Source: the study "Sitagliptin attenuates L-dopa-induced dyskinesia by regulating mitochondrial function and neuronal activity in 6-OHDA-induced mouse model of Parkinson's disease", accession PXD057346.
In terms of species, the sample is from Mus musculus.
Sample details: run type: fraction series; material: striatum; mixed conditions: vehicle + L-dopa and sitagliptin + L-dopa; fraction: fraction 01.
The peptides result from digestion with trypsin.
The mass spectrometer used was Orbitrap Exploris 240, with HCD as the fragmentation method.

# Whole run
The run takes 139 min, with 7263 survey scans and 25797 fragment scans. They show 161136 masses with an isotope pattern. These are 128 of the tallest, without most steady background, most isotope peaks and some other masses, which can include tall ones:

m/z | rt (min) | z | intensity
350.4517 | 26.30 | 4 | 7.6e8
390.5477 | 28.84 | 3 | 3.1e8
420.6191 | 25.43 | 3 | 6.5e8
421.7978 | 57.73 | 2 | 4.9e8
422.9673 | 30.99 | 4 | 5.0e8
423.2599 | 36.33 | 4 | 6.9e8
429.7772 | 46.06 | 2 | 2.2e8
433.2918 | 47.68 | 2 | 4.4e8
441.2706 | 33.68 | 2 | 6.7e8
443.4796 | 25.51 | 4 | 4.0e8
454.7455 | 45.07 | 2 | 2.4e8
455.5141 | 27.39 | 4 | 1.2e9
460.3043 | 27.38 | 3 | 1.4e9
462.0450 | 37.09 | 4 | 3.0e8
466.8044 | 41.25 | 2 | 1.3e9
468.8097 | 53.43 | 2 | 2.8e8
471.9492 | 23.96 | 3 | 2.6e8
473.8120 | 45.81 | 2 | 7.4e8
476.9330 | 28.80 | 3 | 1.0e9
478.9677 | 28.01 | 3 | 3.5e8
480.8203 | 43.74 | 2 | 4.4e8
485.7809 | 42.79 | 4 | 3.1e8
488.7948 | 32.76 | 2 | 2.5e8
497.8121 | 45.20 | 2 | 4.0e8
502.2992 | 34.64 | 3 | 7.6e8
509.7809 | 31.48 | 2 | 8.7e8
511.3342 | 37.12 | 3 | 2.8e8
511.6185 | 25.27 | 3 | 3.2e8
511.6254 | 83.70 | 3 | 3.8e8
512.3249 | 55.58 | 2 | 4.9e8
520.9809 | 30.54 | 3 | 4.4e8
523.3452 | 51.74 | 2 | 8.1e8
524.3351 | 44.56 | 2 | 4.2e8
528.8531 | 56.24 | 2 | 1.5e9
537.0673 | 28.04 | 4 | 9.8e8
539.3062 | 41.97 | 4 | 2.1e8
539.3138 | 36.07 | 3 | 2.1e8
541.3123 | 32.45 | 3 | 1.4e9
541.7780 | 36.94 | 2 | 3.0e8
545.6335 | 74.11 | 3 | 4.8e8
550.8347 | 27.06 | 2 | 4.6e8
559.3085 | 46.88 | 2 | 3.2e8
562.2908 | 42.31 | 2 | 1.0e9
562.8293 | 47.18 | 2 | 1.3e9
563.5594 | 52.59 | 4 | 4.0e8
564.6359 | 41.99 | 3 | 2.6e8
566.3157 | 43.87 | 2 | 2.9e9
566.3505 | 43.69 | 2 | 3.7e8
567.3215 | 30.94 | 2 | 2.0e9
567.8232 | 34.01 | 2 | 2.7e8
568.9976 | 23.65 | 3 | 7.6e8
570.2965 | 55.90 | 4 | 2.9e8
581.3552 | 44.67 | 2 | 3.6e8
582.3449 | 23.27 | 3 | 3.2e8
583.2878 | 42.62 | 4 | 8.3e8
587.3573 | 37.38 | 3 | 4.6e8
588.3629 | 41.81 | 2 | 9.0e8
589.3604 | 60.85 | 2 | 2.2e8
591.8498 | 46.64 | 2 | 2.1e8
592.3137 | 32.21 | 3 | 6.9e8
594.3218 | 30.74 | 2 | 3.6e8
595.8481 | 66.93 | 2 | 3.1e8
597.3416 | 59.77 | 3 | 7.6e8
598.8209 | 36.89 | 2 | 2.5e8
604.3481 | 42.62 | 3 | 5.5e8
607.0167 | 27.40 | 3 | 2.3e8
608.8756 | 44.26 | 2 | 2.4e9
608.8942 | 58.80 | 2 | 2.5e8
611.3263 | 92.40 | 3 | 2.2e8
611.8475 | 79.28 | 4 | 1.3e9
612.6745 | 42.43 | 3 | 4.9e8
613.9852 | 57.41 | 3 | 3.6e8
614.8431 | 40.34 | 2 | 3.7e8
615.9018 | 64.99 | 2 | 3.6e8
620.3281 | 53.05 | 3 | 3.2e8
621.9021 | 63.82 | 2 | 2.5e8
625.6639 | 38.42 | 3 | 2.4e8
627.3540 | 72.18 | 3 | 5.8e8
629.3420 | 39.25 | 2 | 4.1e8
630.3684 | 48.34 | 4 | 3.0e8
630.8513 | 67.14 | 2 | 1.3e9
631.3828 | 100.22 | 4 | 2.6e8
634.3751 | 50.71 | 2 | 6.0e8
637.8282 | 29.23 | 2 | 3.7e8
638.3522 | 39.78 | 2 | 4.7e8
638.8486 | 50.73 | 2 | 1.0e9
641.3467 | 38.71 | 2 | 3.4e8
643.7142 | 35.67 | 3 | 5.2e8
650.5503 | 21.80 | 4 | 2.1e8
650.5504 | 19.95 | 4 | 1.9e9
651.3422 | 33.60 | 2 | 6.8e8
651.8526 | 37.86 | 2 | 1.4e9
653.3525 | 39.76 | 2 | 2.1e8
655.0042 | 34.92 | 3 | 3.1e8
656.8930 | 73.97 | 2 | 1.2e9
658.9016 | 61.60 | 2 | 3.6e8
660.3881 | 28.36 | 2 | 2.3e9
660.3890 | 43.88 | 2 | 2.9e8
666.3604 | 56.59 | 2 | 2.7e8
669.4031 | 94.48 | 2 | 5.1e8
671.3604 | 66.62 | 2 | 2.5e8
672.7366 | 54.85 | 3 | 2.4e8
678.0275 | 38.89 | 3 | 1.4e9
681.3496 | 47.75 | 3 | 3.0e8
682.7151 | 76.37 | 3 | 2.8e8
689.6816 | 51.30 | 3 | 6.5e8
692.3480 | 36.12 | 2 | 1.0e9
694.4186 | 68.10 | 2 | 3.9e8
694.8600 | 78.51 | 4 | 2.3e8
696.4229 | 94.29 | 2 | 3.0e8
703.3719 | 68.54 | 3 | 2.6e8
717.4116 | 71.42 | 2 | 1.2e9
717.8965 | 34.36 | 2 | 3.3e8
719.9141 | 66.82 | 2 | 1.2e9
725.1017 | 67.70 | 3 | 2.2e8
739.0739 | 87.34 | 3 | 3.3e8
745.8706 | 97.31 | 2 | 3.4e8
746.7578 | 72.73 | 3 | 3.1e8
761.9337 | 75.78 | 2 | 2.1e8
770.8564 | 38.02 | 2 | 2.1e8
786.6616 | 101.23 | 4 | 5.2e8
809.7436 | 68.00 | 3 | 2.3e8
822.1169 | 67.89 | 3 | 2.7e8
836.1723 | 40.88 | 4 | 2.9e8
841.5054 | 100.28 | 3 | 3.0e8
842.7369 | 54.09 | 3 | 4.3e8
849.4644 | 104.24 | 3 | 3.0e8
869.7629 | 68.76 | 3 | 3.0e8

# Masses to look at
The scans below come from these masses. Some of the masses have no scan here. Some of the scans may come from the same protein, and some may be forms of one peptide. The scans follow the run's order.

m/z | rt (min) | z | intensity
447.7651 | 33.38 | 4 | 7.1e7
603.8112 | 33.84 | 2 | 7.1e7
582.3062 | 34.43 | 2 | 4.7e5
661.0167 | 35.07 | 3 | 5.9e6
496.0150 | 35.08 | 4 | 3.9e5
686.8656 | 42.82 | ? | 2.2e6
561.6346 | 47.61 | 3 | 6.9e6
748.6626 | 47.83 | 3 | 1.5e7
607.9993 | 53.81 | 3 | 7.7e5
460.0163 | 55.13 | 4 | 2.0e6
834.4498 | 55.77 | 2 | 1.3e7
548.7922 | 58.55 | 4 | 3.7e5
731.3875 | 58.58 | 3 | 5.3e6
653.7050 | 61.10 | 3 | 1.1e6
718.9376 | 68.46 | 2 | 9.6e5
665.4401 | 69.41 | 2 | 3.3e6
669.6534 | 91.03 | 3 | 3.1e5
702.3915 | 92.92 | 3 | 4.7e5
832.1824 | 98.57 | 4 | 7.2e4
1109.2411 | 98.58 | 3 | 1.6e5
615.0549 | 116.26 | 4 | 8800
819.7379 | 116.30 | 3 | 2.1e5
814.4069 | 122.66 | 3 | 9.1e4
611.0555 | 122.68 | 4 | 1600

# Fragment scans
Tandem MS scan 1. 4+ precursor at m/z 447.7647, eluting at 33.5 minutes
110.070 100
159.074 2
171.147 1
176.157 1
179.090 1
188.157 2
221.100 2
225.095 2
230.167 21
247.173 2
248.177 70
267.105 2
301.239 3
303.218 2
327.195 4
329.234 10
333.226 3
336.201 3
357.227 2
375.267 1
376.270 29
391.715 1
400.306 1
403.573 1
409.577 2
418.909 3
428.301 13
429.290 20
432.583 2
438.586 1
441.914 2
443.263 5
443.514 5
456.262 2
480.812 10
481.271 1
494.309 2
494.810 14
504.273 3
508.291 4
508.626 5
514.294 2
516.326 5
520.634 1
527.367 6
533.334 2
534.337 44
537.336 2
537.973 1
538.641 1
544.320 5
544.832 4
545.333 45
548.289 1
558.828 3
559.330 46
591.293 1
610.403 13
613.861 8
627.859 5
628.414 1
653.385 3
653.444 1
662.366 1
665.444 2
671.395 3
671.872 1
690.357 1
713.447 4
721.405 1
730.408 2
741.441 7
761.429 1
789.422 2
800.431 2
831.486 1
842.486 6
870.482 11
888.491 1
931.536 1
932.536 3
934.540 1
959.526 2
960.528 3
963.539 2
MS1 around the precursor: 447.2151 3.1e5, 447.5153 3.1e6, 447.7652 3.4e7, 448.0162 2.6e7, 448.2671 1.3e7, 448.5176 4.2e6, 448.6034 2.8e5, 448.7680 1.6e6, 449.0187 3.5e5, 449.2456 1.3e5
Peak labels: no assignments
Assignment: no peptide assigned

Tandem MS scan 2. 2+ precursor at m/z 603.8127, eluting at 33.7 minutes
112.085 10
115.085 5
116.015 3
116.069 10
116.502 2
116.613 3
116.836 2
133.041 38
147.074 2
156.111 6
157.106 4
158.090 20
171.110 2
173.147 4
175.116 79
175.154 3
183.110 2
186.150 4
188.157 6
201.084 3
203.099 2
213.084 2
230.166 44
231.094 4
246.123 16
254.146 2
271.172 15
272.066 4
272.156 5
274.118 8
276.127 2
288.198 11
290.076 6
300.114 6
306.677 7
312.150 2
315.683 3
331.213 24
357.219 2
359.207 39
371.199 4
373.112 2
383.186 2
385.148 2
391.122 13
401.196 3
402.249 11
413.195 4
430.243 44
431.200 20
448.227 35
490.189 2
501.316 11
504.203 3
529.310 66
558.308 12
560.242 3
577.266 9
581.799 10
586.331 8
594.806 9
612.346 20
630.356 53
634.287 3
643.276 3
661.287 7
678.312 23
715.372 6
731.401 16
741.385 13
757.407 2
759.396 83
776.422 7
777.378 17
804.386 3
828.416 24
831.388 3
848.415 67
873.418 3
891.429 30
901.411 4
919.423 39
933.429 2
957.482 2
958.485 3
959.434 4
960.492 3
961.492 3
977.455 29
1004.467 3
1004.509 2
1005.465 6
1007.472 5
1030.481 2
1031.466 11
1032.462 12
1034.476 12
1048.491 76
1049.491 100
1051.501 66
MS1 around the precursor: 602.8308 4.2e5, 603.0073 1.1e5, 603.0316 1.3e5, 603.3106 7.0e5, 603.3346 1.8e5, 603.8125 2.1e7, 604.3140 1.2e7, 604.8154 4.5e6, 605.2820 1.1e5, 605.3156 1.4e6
Peak labels: y1 175.116 | y2 288.198 | y3 448.227 | y4 577.266 | y5 678.312 | y6 777.378 | y7 848.415 | b1 359.207 | b2 430.243 | b3 529.310 | b4 630.356 | b5 759.396 | b6 919.423 | y1-H2O 157.106 | y1-NH3 158.090 | y2-NH3 271.172 | y3-NH3 431.200 | y4-NH3 560.242 | y5-NH3 661.287 | y7-NH3 831.388 | b4-H2O 612.346 | b5-H2O 741.385 | b6-H2O 901.411 | a1 331.213 | a2 402.249 | a3 501.316 | a5 731.401 | a6 891.429 | parent-H2O(2+) 594.806 | internal AV 171.110 | internal TE-CO 203.099 | internal TE-H2O 213.084 | internal TE 231.094 | internal C[Carbamidomethyl]L-CO 246.123 | internal AVT-H2O 254.146 | internal EC[Carbamidomethyl]-H2O 272.066 | internal AVT 272.156 | internal C[Carbamidomethyl]L 274.118 | internal EC[Carbamidomethyl] 290.076 | internal TEC[Carbamidomethyl]-H2O 373.112 | internal TEC[Carbamidomethyl] 391.122 | internal AVTE 401.196 | internal VTEC[Carbamidomethyl] 490.189 | internal TEC[Carbamidomethyl]L 504.203 | R-NH3 immonium 112.085 | C(cam) immonium 133.041 | intact tag 230.166
Assignment: [TMT6plex]-EAVTEC[Carbamidomethyl]LR
Confidence: very high
Source protein: Glycerophosphodiester phosphodiesterase 1 (Gde1, Q9JL56)

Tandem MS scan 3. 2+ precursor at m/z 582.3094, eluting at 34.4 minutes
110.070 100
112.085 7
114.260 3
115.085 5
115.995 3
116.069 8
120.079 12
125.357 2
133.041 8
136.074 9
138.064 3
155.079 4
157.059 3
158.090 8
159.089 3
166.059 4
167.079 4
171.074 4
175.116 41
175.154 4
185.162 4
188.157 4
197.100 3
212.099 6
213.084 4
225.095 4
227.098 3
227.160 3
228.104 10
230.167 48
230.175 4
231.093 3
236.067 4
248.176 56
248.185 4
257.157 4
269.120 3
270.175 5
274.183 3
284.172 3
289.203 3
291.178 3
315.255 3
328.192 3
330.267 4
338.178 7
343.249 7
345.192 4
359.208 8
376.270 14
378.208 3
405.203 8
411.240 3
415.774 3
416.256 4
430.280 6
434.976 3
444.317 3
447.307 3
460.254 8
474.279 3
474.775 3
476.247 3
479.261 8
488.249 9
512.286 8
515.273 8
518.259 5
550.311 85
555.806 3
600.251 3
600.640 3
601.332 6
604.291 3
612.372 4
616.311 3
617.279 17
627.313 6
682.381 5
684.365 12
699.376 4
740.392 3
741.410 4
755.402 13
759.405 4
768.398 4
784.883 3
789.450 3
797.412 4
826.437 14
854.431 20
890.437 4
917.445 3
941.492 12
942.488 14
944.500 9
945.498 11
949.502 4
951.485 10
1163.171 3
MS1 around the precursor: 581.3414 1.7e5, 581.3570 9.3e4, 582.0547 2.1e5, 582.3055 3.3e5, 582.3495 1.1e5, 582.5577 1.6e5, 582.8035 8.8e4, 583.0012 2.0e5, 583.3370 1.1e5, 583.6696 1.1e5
Peak labels: y1 175.116 | y2 274.183 | y4 416.256 | b1 359.208 | b2 488.249 | b3 601.332 | b6 890.437 | y1-NH3 158.090 | y2-NH3 257.157 | y3-NH3 328.192 | y6-CH4SO 612.372 | b4-CH4SO 684.365 | b5-CH4SO 755.402 | b6-CH4SO 826.437 | a2 460.254 | parent-CH4SO(2+) 550.311 | R-NH3 immonium 112.085 | intact tag 230.167
Assignment: [TMT6plex]-EELM[Oxidation]AAVR
Confidence: moderate
Source protein: 26S proteasome non-ATPase regulatory subunit 6 (Psmd6, Q99JI4), if the peptide is right

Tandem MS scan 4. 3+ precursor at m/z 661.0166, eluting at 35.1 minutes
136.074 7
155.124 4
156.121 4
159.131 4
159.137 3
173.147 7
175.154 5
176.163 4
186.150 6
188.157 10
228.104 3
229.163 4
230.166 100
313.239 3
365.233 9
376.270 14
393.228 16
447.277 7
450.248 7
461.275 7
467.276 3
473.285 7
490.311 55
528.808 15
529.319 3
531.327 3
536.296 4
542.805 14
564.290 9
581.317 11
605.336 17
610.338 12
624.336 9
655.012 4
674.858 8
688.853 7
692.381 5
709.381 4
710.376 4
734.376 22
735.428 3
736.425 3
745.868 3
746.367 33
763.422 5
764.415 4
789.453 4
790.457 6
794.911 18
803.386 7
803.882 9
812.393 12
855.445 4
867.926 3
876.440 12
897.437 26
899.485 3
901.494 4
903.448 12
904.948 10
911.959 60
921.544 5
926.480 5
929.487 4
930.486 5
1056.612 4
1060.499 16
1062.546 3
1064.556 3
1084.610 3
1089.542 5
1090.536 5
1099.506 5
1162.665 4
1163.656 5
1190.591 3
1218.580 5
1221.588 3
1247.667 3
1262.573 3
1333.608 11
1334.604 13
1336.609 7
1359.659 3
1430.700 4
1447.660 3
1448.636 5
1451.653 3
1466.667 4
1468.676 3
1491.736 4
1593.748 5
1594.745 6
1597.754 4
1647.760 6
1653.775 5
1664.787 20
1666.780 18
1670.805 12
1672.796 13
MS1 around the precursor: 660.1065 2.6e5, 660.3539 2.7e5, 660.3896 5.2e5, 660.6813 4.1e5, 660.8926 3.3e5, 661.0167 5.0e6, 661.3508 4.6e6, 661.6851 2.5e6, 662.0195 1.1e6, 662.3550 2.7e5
Peak labels: y1 376.270 | y2 490.311 | y3 605.336 | y4 734.376 | y5 897.437 | y6 1060.499 | y7(2+) 709.381 | y9(2+) 794.911 | b1 393.228 | b2 450.248 | b3 564.290 | b4 921.544 | b4(2+) 461.275 | b5 1084.610 | b5(2+) 542.805 | b6 1247.667 | b6(2+) 624.336 | b7(2+) 688.853 | b8 1491.736 | b8(2+) 746.367 | b9(2+) 803.386 | y2-NH3 473.285 | a1 365.233 | a3 536.296 | a5 1056.612 | parent-H2O(3+) 655.012 | internal GNK[TMT6plex] 529.319 | internal GNK[TMT6plex]Y 692.381 | Y immonium 136.074 | intact tag 230.166 | b9(2+) 13C 803.882
Assignment: [TMT6plex]-YGNK[TMT6plex]YYEDNK[TMT6plex]
Confidence: very high
Source protein: NADH dehydrogenase [ubiquinone] 1 alpha subcomplex subunit 12 (Ndufa12, Q7TMF3)

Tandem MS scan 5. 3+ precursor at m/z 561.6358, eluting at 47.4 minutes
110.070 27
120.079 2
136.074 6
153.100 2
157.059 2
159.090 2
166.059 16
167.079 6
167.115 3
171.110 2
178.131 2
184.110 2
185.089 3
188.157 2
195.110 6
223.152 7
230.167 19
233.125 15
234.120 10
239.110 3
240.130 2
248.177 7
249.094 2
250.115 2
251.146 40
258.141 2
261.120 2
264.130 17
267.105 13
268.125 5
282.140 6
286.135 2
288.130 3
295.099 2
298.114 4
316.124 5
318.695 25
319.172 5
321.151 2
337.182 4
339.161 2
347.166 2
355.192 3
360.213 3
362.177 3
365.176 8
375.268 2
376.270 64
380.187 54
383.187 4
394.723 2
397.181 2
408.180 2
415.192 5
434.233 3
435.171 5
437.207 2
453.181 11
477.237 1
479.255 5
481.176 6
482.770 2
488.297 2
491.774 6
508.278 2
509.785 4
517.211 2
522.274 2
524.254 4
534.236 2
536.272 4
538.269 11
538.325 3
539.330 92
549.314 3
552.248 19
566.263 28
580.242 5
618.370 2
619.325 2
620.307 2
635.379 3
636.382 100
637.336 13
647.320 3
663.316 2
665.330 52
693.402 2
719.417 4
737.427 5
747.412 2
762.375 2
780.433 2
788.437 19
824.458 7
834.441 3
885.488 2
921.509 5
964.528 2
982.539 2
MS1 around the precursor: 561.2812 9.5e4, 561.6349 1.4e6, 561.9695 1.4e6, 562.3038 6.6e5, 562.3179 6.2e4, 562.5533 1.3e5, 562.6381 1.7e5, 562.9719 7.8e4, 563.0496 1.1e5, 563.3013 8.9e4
Peak labels: y1 376.270 | y2 539.330 | y3 636.382 | y3(2+) 318.695 | y4 737.427 | y5 824.458 | y6 921.509 | y7(2+) 509.785 | b2 251.146 | b3 380.187 | b4 566.263 | b5 665.330 | b6 762.375 | b9(2+) 524.254 | y3-H2O 618.370 | y4-H2O 719.417 | y4-H2O(2+) 360.213 | b3-H2O 362.177 | b5-H2O 647.320 | a2 223.152 | a4 538.269 | a5 637.336 | internal PS-H2O 167.079 | internal PP-CO 167.115 | internal PS 185.089 | internal PP 195.110 | internal PY-CO 233.125 | internal HE-CO 239.110 | internal HE-H2O 249.094 | internal PY 261.120 | internal PPS-H2O 264.130 | internal HE 267.105 | internal PST-H2O 268.125 | internal PPS 282.140 | internal PST 286.135 | internal EW-CO 288.130 | internal EW-H2O 298.114 | internal EW 316.124 | internal PPST 383.187 | internal EWV-H2O 397.181 | internal EWV 415.192 | internal HEW-H2O 435.171 | internal HEW 453.181 | internal HEWV 552.248 | H immonium 110.070 | Y immonium 136.074 | W immonium 159.090 | intact tag 230.167
Assignment: IHEWVPPSTPYK[TMT6plex]
Confidence: very high
Source protein: NADH dehydrogenase [ubiquinone] 1 alpha subcomplex subunit 12 (Ndufa12, Q7TMF3)

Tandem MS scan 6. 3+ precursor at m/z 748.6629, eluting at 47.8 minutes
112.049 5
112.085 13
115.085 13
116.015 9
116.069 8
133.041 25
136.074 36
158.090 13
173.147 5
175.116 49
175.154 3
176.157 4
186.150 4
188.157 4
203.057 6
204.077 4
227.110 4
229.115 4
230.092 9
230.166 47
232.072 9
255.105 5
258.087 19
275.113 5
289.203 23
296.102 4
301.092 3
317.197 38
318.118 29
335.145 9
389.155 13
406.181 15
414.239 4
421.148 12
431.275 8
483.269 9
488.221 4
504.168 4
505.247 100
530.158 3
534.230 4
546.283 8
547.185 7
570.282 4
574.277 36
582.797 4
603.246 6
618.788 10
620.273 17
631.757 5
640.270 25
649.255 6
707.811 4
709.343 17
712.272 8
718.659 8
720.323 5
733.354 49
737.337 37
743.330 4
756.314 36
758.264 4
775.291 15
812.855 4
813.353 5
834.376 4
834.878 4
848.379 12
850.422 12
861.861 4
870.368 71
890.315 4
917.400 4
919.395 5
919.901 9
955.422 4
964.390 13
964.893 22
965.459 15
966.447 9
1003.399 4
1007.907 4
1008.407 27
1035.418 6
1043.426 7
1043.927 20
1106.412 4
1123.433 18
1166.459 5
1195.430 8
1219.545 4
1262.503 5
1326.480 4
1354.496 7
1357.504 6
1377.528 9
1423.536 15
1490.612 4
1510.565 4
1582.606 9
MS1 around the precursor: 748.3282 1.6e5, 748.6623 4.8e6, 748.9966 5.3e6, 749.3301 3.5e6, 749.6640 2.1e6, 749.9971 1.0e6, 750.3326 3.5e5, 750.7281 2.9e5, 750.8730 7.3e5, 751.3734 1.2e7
Peak labels: y1 175.116 | y2 335.145 | y3 406.181 | y4 505.247 | y5 620.273 | y6 733.354 | y7 848.379 | y8 1008.407 | y9 1123.433 | y10(2+) 640.270 | y15(2+) 964.390 | b1 317.197 | b3 574.277 | b4 737.337 | b5 850.422 | b8(2+) 618.788 | b10(2+) 756.314 | b11(2+) 812.855 | b12(2+) 870.368 | b13(2+) 919.901 | b14(2+) 955.422 | y1-NH3 158.090 | y2-NH3 318.118 | y3-NH3 389.155 | y4-NH3 488.221 | y5-NH3 603.246 | y9-NH3 1106.412 | y10-NH3 1262.503 | y10-NH3(2+) 631.757 | y11-NH3 1377.528 | y12-NH3 1490.612 | b8-NH3 1219.545 | b12-NH3(2+) 861.861 | a1 289.203 | a3 546.283 | a4 709.343 | internal AC[Carbamidomethyl]-CO 204.077 | internal ID 229.115 | internal PC[Carbamidomethyl]-CO 230.092 | internal AC[Carbamidomethyl] 232.072 | internal PC[Carbamidomethyl] 258.087 | internal PC[Carbamidomethyl]Y 421.148 | internal DC[Carbamidomethyl]DL 504.168 | internal PC[Carbamidomethyl]YI 534.230 | internal DRDC[Carbamidomethyl] 547.185 | internal PC[Carbamidomethyl]YID 649.255 | R-NH3 immonium 112.085 | C(cam) immonium 133.041 | Y immonium 136.074 | intact tag 230.166 | b11(2+) 13C 813.353 | y15(2+) 13C 964.893
Assignment: [TMT6plex]-SPC[Carbamidomethyl]YIDRDC[Carbamidomethyl]DLDVAC[Carbamidomethyl]R
Confidence: very high
Source protein: Aldehyde dehydrogenase family 3 member A2 (Aldh3a2, P47740)

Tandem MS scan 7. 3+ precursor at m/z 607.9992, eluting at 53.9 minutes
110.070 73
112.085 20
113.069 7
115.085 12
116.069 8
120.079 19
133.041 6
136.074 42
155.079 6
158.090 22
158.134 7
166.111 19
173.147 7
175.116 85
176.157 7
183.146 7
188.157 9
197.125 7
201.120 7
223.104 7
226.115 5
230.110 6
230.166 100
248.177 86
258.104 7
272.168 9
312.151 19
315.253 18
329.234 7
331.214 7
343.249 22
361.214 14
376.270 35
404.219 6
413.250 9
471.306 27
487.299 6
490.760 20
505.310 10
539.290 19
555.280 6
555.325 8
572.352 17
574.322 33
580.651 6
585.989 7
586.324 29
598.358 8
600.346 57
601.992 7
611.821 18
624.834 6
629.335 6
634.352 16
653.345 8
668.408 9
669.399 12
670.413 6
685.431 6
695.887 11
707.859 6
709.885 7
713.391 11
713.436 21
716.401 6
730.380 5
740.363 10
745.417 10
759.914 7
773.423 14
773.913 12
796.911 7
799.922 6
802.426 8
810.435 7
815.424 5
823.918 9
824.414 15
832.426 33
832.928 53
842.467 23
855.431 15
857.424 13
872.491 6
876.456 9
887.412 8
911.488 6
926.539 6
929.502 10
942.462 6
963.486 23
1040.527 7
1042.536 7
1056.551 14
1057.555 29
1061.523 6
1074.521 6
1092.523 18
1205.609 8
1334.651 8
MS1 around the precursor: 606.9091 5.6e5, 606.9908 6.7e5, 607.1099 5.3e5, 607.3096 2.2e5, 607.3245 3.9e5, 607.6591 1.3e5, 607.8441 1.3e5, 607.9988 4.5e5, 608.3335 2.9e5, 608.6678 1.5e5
Peak labels: y1 175.116 | y3 404.219 | y5 574.322 | y8(2+) 490.760 | y9(2+) 555.280 | y10(2+) 611.821 | y12(2+) 740.363 | b1 343.249 | b2 471.306 | b3 600.346 | b4 713.436 | b5 842.467 | b6 929.502 | b8(2+) 624.834 | b9(2+) 653.345 | b10(2+) 709.885 | b11(2+) 773.913 | y1-NH3 158.090 | y6-NH3 713.391 | y7-NH3 876.456 | y8-NH3 963.486 | y9-NH3 1092.523 | y10-NH3 1205.609 | y11-NH3 1334.651 | b6-H2O 911.488 | b12-H2O(2+) 815.424 | a1 315.253 | a3 572.352 | a4 685.431 | parent-H2O(3+) 601.992 | R-NH3 immonium 112.085 | Y immonium 136.074 | intact tag 230.166
Assignment: [TMT6plex]-LQELESYRGIQTR
Confidence: very high
Source protein: Dehydrogenase/reductase SDR family member 6 (Bdh2, Q8JZV9)

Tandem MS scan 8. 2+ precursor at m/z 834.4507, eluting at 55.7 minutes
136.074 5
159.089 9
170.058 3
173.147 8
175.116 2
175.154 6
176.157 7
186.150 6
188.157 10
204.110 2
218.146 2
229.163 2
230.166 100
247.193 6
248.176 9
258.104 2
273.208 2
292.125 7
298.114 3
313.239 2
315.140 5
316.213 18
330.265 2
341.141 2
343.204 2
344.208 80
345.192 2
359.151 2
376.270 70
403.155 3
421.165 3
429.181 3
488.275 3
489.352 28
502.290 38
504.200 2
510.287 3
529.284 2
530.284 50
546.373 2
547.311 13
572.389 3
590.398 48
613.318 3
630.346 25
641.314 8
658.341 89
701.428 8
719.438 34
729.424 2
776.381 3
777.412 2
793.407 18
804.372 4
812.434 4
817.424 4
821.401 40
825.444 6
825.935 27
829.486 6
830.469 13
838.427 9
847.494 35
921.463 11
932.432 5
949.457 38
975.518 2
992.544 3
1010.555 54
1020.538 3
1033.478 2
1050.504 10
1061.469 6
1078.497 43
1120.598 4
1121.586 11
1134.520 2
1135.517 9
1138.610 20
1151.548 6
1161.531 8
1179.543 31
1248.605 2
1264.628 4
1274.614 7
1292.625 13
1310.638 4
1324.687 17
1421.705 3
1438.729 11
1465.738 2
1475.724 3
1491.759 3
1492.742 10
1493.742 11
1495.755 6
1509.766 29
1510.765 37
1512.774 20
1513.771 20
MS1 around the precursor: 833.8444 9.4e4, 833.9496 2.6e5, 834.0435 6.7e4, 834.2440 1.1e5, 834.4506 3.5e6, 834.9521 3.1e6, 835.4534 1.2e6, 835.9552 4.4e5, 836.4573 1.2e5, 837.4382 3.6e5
Peak labels: y1 376.270 | y2 489.352 | y3 590.398 | y4 719.438 | y5 847.494 | y6 1010.555 | y7 1138.610 | y8 1324.687 | b1 344.208 | b2 530.284 | b3 658.341 | b4 821.401 | b5 949.457 | b6 1078.497 | b7 1179.543 | b8 1292.625 | y3-H2O 572.389 | y4-H2O 701.428 | y5-H2O 829.486 | y5-NH3 830.469 | y6-H2O 992.544 | y7-H2O 1120.598 | y7-NH3 1121.586 | b3-NH3 641.314 | b4-NH3 804.372 | b5-NH3 932.432 | b6-NH3 1061.469 | b7-H2O 1161.531 | b8-H2O 1274.614 | a1 316.213 | a2 502.290 | a3 630.346 | a4 793.407 | a5 921.463 | a6 1050.504 | a7 1151.548 | a8 1264.628 | parent-H2O(2+) 825.444 | parent-NH3(2+) 825.935 | internal QE 258.104 | internal QY 292.125 | internal WQ 315.140 | internal QET-H2O 341.141 | internal QET 359.151 | internal YQE-H2O 403.155 | internal YQE 421.165 | Y immonium 136.074 | W immonium 159.089 | intact tag 230.166
Assignment: [TMT6plex]-NWQYQETIK[TMT6plex]
Confidence: very high
Source protein: 26S proteasome non-ATPase regulatory subunit 6 (Psmd6, Q99JI4)

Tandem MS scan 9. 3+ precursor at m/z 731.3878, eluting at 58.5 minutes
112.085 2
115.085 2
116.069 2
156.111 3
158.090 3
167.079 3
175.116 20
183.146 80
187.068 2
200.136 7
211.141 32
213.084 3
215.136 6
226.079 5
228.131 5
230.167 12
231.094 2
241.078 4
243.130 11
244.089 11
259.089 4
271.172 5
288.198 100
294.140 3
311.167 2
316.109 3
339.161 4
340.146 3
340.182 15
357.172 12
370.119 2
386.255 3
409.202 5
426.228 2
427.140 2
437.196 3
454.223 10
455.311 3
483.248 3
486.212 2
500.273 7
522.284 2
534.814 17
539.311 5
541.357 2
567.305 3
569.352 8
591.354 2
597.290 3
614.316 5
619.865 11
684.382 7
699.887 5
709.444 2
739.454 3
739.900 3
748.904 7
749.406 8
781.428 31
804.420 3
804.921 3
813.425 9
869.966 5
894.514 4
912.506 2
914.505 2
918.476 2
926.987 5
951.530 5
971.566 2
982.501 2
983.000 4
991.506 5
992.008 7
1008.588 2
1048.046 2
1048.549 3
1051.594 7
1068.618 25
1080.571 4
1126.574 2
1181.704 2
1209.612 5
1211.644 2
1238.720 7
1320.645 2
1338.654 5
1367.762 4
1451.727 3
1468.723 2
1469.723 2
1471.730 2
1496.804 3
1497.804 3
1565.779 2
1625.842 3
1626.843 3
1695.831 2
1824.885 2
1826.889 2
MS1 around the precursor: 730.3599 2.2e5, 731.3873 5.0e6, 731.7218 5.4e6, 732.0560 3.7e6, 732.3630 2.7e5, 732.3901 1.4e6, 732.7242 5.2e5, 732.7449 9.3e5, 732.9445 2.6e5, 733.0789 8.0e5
Peak labels: y1 175.116 | y2 288.198 | y4 500.273 | y5 614.316 | y6 971.566 | y7 1068.618 | y7(2+) 534.814 | y8 1181.704 | y8(2+) 591.354 | y9 1238.720 | y9(2+) 619.865 | y10 1367.762 | y10(2+) 684.382 | y11 1496.804 | y11(2+) 748.904 | y12 1625.842 | y12(2+) 813.425 | y13(2+) 869.966 | y14(2+) 926.987 | y15(2+) 991.506 | y16(2+) 1048.046 | b2 211.141 | b3 340.182 | b4 454.223 | b5 567.305 | y1-NH3 158.090 | y2-NH3 271.172 | y4-NH3 483.248 | y5-NH3 597.290 | y7-NH3 1051.594 | y11-H2O(2+) 739.900 | y12-H2O(2+) 804.420 | y14-NH3(2+) 918.476 | y15-H2O(2+) 982.501 | y15-NH3(2+) 983.000 | b4-NH3 437.196 | a2 183.146 | a4 426.228 | a5 539.311 | internal EG 187.068 | internal NL-CO 200.136 | internal PD 213.084 | internal LE-CO 215.136 | internal EN-H2O 226.079 | internal NL 228.131 | internal EE-CO 231.094 | internal EE-H2O 241.078 | internal LE 243.130 | internal EN 244.089 | internal EE 259.089 | internal EEG 316.109 | internal LEN-H2O 339.161 | internal LEN 357.172 | internal PK[TMT6plex] 455.311 | internal ENLE 486.212 | internal PK[TMT6plex]N 569.352 | internal PK[TMT6plex]NPD 781.428 | internal PK[TMT6plex]NPDL 894.514 | R-NH3 immonium 112.085 | intact tag 230.167 | y11(2+) 13C 749.406 | y12-H2O(2+) 13C 804.921 | y15(2+) 13C 992.008 | y16(2+) 13C 1048.549 | y11 13C 1497.804 | y12 13C 1626.843
Assignment: PLENLEEEGLPK[TMT6plex]NPDLR
Confidence: very high
Source protein: 26S proteasome non-ATPase regulatory subunit 6 (Psmd6, Q99JI4)

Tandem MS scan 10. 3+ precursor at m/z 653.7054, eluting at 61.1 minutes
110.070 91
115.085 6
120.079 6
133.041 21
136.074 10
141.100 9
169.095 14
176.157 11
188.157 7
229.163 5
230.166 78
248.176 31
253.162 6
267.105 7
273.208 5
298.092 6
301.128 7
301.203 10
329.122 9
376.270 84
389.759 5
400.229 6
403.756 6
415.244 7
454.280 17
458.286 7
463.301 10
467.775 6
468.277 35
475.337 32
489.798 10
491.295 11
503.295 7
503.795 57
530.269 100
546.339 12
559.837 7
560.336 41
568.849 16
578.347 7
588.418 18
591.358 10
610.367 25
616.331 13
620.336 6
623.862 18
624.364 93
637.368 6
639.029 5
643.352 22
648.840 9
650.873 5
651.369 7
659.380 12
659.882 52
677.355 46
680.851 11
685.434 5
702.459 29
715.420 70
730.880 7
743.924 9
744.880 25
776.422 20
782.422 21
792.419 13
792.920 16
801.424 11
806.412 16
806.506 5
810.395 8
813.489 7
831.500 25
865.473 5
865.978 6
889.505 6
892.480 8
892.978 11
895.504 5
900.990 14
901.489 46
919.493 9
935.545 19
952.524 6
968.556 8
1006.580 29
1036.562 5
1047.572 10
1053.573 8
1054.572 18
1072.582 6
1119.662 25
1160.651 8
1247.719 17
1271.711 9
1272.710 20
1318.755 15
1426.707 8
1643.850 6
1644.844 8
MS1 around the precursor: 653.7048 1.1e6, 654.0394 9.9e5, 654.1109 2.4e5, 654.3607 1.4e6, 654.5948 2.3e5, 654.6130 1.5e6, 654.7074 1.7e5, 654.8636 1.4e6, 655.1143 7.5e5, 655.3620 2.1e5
Peak labels: y1 376.270 | y2 491.295 | y3 620.336 | y4 677.355 | y5 776.422 | y6 889.505 | y8 1047.572 | y9 1160.651 | y11(2+) 715.420 | b1 301.203 | b2 415.244 | b3 530.269 | b4 643.352 | b5(2+) 400.229 | b13(2+) 792.419 | b5-NH3 782.422 | b6-NH3 895.504 | b7-NH3 952.524 | b8-NH3 1053.573 | a1 273.208 | intact tag 230.166 | b13(2+) 13C 792.920
Assignment: [TMT6plex]-ANDIRIGTLVGEDK[TMT6plex]
Confidence: very high
Source protein: NADH dehydrogenase [ubiquinone] 1 alpha subcomplex subunit 12 (Ndufa12, Q7TMF3)

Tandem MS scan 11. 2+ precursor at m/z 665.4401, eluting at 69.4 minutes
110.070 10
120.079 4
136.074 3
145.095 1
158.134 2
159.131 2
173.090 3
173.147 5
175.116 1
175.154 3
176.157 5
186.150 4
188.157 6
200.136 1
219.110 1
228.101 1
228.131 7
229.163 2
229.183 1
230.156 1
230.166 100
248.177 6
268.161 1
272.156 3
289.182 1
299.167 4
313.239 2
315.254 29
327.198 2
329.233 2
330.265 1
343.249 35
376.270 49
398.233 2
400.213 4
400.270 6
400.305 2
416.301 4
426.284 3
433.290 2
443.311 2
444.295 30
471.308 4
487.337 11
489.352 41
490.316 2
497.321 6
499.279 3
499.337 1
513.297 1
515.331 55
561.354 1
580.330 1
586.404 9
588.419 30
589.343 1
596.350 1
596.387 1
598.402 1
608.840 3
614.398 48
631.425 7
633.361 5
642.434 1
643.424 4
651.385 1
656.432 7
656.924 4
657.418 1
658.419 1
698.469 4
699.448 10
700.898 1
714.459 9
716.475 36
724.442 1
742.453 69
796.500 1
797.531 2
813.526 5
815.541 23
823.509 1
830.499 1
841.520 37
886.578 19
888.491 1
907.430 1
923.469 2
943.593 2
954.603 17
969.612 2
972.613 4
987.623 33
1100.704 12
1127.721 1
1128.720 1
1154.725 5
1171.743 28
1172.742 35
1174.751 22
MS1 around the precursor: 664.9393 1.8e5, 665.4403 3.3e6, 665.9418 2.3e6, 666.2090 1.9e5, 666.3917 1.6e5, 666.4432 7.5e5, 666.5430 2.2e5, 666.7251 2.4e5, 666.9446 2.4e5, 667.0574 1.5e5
Peak labels: y1 376.270 | y2 489.352 | y3 588.419 | y4 716.475 | y5 815.541 | y6 886.578 | y7 987.623 | b1 343.249 | b2 444.295 | b3 515.331 | b4 614.398 | b5 742.453 | b6 841.520 | b7 954.603 | y4-H2O 698.469 | y4-NH3 699.448 | y7-H2O 969.612 | b2-H2O 426.284 | b3-H2O 497.321 | b4-H2O 596.387 | b5-H2O 724.442 | b6-H2O 823.509 | a1 315.254 | a2 416.301 | a3 487.337 | a4 586.404 | a5 714.459 | a6 813.526 | parent-H2O(2+) 656.432 | parent-NH3(2+) 656.924 | internal TA-CO 145.095 | internal TA 173.090 | internal VQ-CO 200.136 | internal VQ 228.131 | internal TAV 272.156 | internal AVQ 299.167 | internal VQV 327.198 | internal AVQV 398.233 | internal TAVQ 400.213 | intact tag 230.166
Assignment: [TMT6plex]-LTAVQVLK[TMT6plex]
Confidence: very high
Source protein: Ribosomal protein S6 kinase alpha-2 (Rps6ka2, Q9WUT3)

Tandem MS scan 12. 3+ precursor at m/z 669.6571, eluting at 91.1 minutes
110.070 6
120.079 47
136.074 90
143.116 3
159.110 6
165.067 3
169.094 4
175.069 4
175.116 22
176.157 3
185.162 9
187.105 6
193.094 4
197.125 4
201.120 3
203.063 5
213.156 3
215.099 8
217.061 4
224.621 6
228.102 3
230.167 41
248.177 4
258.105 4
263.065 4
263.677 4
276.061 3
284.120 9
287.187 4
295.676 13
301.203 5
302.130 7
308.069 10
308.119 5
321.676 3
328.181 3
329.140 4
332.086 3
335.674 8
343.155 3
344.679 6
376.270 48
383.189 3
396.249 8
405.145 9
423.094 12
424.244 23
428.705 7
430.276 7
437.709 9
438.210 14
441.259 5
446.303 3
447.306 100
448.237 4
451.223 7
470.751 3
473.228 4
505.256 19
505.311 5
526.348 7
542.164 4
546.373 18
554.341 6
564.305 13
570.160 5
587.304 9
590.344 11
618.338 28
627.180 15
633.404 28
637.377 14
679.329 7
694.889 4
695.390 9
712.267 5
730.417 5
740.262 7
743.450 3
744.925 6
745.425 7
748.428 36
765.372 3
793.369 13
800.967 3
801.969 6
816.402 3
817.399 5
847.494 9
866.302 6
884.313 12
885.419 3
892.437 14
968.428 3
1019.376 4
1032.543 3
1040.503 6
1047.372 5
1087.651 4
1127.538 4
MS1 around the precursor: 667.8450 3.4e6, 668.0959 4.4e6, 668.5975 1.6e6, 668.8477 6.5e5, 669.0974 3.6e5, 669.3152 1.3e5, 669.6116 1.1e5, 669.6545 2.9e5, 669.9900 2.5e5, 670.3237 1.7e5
Peak labels: y1 376.270 | y2 447.306 | y3 546.373 | y4 633.404 | y5 748.428 | y6 847.494 | b2 308.069 | b3 423.094 | b4 570.160 | b5 627.180 | b6 740.262 | b8 884.313 | b9 1047.372 | y2-NH3 430.276 | y5-H2O 730.417 | b8-H2O 866.302 | a4 542.164 | a6 712.267 | a9 1019.376 | internal SV-CO 159.110 | internal SV-H2O 169.094 | internal DS-CO 175.069 | internal LV-CO 185.162 | internal SV 187.105 | internal IS 201.120 | internal DS 203.063 | internal LV 213.156 | internal VD 215.099 | internal C[Carbamidomethyl]D 276.061 | internal VDS-H2O 284.120 | internal VDS 302.130 | internal SGY 308.119 | internal LVD 328.181 | F immonium 120.079 | Y immonium 136.074 | intact tag 230.167
Assignment: M[Oxidation]C[Carbamidomethyl]DFGISGYLVDSVAK[TMT6plex]
Confidence: very high
Source protein: Dual specificity mitogen-activated protein kinase kinase 6 (Map2k6, P70236) (or a close relative)

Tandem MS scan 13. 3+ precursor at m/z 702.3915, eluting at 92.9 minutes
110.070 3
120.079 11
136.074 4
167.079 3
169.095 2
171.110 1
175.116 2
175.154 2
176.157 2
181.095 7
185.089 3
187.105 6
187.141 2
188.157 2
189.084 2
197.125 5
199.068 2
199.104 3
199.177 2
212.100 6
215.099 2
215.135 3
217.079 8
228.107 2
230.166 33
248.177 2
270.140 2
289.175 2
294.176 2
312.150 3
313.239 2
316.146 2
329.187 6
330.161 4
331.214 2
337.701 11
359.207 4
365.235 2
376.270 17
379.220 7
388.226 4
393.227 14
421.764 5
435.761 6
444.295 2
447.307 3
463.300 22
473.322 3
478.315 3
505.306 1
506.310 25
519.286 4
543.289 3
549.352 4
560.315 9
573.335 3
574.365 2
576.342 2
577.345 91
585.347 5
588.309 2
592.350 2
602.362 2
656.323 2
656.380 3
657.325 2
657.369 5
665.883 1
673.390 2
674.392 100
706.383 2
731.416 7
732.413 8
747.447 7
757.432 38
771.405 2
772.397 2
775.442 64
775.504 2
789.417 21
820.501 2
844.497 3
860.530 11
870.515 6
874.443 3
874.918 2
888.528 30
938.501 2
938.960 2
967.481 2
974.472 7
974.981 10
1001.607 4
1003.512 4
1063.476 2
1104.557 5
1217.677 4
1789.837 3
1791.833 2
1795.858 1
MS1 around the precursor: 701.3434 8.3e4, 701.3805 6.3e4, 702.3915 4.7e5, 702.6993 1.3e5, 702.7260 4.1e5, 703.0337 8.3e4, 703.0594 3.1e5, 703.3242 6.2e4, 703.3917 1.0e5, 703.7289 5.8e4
Peak labels: y1 376.270 | y2 463.300 | y3(2+) 289.175 | y4 674.392 | y4(2+) 337.701 | y5 789.417 | y7 1003.512 | y8 1104.557 | b1 393.227 | b2 506.310 | b3 577.345 | b5 775.442 | b6 888.528 | b7 1001.607 | b9 1217.677 | y3-NH3 560.315 | y4-H2O 656.380 | y4-NH3 657.369 | y4-NH3(2+) 329.187 | y5-H2O 771.405 | y5-NH3 772.397 | b5-H2O 757.432 | b6-H2O 870.515 | a1 365.235 | a2 478.315 | a3 549.352 | a5 747.447 | a6 860.530 | internal AP 169.095 | internal PT-CO 171.110 | internal PT-H2O 181.095 | internal DV-CO 187.105 | internal TI-CO 187.141 | internal TD-CO 189.084 | internal TI-H2O 197.125 | internal TD-H2O 199.068 | internal PT 199.104 | internal PN 212.100 | internal DV 215.099 | internal TI 215.135 | internal TD 217.079 | internal APT 270.140 | internal VDP 312.150 | internal TDV 316.146 | internal LTD 330.161 | Y immonium 136.074 | intact tag 230.166
Assignment: [TMT6plex]-YLAPTILTDVDPNSK[TMT6plex]
Confidence: very high
Source protein: Aldehyde dehydrogenase family 3 member A2 (Aldh3a2, P47740)

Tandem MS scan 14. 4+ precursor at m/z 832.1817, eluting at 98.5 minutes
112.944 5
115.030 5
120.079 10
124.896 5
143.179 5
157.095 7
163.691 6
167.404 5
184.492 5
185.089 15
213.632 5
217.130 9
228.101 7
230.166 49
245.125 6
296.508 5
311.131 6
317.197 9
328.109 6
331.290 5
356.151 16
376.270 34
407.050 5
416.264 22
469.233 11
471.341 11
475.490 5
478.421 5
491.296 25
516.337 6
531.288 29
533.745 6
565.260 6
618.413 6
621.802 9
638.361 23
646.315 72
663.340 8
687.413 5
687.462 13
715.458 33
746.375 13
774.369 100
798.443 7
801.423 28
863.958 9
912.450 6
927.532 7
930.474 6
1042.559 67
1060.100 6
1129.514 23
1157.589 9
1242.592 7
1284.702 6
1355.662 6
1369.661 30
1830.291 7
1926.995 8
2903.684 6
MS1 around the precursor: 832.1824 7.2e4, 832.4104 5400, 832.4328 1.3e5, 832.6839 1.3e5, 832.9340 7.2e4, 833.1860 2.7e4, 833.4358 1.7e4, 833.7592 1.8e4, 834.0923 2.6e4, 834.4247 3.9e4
Peak labels: y1 376.270 | y2 491.296 | y3 638.361 | y4 801.423 | y6 1042.559 | y7 1157.589 | y9 1369.661 | y10(2+) 863.958 | b1 317.197 | b2 416.264 | b3 531.288 | b4 646.315 | b5 774.369 | b9 1129.514 | b10 1242.592 | y5-NH3 912.450 | a5 746.375 | internal PS-CO 157.095 | internal PS 185.089 | internal PF-CO 217.130 | internal PF 245.125 | internal YF 311.131 | internal PDD 328.109 | internal PSGN 356.151 | internal PSGNL 469.233 | internal LK[TMT6plex] 471.341 | internal PFLK[TMT6plex] 715.458 | internal PFLK[TMT6plex]PD 927.532 | F immonium 120.079 | intact tag 230.166
Assignment: [TMT6plex]-SVN[Deamidated]DQPSGNLPFLK[TMT6plex]PDDIQYFDK[TMT6plex]
Confidence: very high
Source protein: Splicing factor 3B subunit 1 (Sf3b1, Q99NB9)

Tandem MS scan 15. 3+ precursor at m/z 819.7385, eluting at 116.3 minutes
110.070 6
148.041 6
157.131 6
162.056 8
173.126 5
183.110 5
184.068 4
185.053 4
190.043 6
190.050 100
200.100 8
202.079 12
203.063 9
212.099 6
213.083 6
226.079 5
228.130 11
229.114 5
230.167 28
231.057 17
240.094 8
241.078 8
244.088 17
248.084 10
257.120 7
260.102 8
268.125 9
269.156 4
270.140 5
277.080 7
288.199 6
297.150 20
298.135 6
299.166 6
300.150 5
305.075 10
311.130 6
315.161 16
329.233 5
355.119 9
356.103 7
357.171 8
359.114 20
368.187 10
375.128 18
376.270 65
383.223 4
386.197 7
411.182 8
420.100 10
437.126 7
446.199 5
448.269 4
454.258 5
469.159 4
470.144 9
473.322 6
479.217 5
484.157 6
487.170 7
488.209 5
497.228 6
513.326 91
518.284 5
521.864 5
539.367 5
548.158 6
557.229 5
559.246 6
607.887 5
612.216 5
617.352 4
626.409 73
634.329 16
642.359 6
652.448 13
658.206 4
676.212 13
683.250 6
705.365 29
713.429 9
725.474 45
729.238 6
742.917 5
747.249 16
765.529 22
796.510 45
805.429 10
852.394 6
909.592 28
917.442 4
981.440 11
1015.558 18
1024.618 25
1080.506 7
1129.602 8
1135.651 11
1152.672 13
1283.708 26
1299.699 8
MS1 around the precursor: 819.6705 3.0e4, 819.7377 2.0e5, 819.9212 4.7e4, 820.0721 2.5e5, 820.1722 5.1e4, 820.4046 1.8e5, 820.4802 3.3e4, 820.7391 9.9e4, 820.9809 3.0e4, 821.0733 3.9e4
Peak labels: y1 376.270 | y2 513.326 | y3 626.409 | y4 725.474 | y5 796.510 | y6 909.592 | y7 1024.618 | y8 1152.672 | y9 1283.708 | y9(2+) 642.359 | b1 190.050 | b2 305.075 | b3 420.100 | b4 548.158 | b5 676.212 | b6 747.249 | y8-NH3 1135.651 | b2-CH4SO 241.078 | b3-CH4SO 356.103 | b4-CH4SO 484.157 | b5-CH4SO 612.216 | b5-H2O 658.206 | b6-CH4SO 683.250 | b6-H2O 729.238 | a1 162.056 | a2 277.080 | internal NS-H2O 184.068 | internal QA 200.100 | internal NS 202.079 | internal DD-CO 203.063 | internal LN 228.130 | internal DL 229.114 | internal DD 231.057 | internal DQ 244.088 | internal QQ 257.120 | internal MQ 260.102 | internal LNS-H2O 297.150 | internal ALN 299.166 | internal DLA 300.150 | internal LNS 315.161 | internal QDL 357.171 | internal DDQ 359.114 | internal MQD 375.128 | internal ALNS 386.197 | internal NSIM 446.199 | internal DDQQ 487.170 | internal IMQD 488.209 | H immonium 110.070 | intact tag 230.167
Assignment: [Acetyl]-M[Oxidation]DDQQALNSIMQDLAVLHK[TMT6plex]
Confidence: very high
Source protein: Mitogen-activated protein kinase kinase kinase 2 (Map3k2, Q61083)

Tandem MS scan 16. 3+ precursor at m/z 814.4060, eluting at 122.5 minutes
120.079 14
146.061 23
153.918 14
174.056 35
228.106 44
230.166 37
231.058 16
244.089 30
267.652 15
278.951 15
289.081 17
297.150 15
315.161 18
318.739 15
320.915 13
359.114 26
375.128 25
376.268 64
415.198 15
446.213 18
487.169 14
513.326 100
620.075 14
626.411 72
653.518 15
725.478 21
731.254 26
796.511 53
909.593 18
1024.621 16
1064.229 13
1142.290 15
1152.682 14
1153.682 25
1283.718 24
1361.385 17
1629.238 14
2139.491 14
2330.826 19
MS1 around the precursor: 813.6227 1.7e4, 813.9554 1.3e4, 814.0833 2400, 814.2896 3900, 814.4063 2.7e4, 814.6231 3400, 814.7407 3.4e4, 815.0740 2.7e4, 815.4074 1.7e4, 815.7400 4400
Compared with scan 15, this peptide measures about 16.00 Da lighter. Recurring here: that scan's y2, y3, y4, y5, y6, y7, y8 and y9. Shifted by that mass: scan 15's b1 to 174.056, b2 to 289.081, b6 to 731.254.
Peak labels: y1 376.268 | y2 513.326 | y3 626.411 | y4 725.478 | y5 796.511 | y6 909.593 | y7 1024.621 | y8 1152.682 | y9 1283.718 | b1 174.056 | b2 289.081 | b6 731.254 | a1 146.061 | internal DD 231.058 | internal DQ 244.089 | internal LNS-H2O 297.150 | internal LNS 315.161 | internal DDQ 359.114 | internal MQD 375.128 | internal DDQQ 487.169 | intact tag 230.166
Assignment: [Acetyl]-MDDQQALNSIMQDLAVLHK[TMT6plex]
Confidence: very high
Source protein: Mitogen-activated protein kinase kinase kinase 2 (Map3k2, Q61083)

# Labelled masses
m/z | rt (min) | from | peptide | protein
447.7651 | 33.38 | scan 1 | not assigned | -
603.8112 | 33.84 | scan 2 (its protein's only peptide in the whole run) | [TMT6plex]-EAVTEC[Carbamidomethyl]LR | Gde1 (rests on one peptide)
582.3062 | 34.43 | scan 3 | [TMT6plex]-EELM[Oxidation]AAVR (uncertain) | Psmd6, if the peptide is right
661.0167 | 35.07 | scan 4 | [TMT6plex]-YGNK[TMT6plex]YYEDNK[TMT6plex] | Ndufa12
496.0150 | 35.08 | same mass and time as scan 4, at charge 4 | [TMT6plex]-YGNK[TMT6plex]YYEDNK[TMT6plex] | Ndufa12
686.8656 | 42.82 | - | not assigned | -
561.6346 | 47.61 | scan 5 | IHEWVPPSTPYK[TMT6plex] | Ndufa12
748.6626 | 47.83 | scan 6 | [TMT6plex]-SPC[Carbamidomethyl]YIDRDC[Carbamidomethyl]DLDVAC[Carbamidomethyl]R | Aldh3a2
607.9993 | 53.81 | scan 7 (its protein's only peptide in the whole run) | [TMT6plex]-LQELESYRGIQTR | Bdh2 (rests on one peptide)
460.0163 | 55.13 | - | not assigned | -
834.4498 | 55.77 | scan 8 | [TMT6plex]-NWQYQETIK[TMT6plex] | Psmd6
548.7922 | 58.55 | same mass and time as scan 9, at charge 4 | PLENLEEEGLPK[TMT6plex]NPDLR | Psmd6
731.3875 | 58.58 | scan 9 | PLENLEEEGLPK[TMT6plex]NPDLR | Psmd6
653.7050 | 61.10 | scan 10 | [TMT6plex]-ANDIRIGTLVGEDK[TMT6plex] | Ndufa12
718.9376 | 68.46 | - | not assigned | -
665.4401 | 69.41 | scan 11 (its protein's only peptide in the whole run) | [TMT6plex]-LTAVQVLK[TMT6plex] | Rps6ka2 (rests on one peptide)
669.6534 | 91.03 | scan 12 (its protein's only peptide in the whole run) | M[Oxidation]C[Carbamidomethyl]DFGISGYLVDSVAK[TMT6plex] | Map2k6 (or a close relative) (rests on one peptide)
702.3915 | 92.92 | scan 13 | [TMT6plex]-YLAPTILTDVDPNSK[TMT6plex] | Aldh3a2
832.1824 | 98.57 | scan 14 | [TMT6plex]-SVN[Deamidated]DQPSGNLPFLK[TMT6plex]PDDIQYFDK[TMT6plex] | Sf3b1
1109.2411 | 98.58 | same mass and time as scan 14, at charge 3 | [TMT6plex]-SVN[Deamidated]DQPSGNLPFLK[TMT6plex]PDDIQYFDK[TMT6plex] | Sf3b1
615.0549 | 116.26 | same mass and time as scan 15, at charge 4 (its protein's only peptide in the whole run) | [Acetyl]-M[Oxidation]DDQQALNSIMQDLAVLHK[TMT6plex] | Map3k2 (rests on one peptide)
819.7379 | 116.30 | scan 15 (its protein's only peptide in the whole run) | [Acetyl]-M[Oxidation]DDQQALNSIMQDLAVLHK[TMT6plex] | Map3k2 (rests on one peptide)
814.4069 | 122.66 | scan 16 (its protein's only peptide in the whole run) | [Acetyl]-MDDQQALNSIMQDLAVLHK[TMT6plex] | Map3k2 (rests on one peptide)
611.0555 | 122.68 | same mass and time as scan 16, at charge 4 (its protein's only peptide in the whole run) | [Acetyl]-MDDQQALNSIMQDLAVLHK[TMT6plex] | Map3k2 (rests on one peptide)

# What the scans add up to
- Scans 4, 5 and 10: 3 peptides of NADH dehydrogenase [ubiquinone] 1 alpha subcomplex subunit 12 (Ndufa12, Q7TMF3). These scans cover residues 30-53 and 134-145 of its 145 residues.
- Scans 6 and 13: 2 peptides of Aldehyde dehydrogenase family 3 member A2 (Aldh3a2, P47740). These scans cover residues 212-227 and 312-326 of its 484 residues.
- Scans 8 and 9: 2 peptides of 26S proteasome non-ATPase regulatory subunit 6 (Psmd6, Q99JI4). These scans cover residues 2-18 and 363-371 of its 389 residues. Scan 3 may belong here too.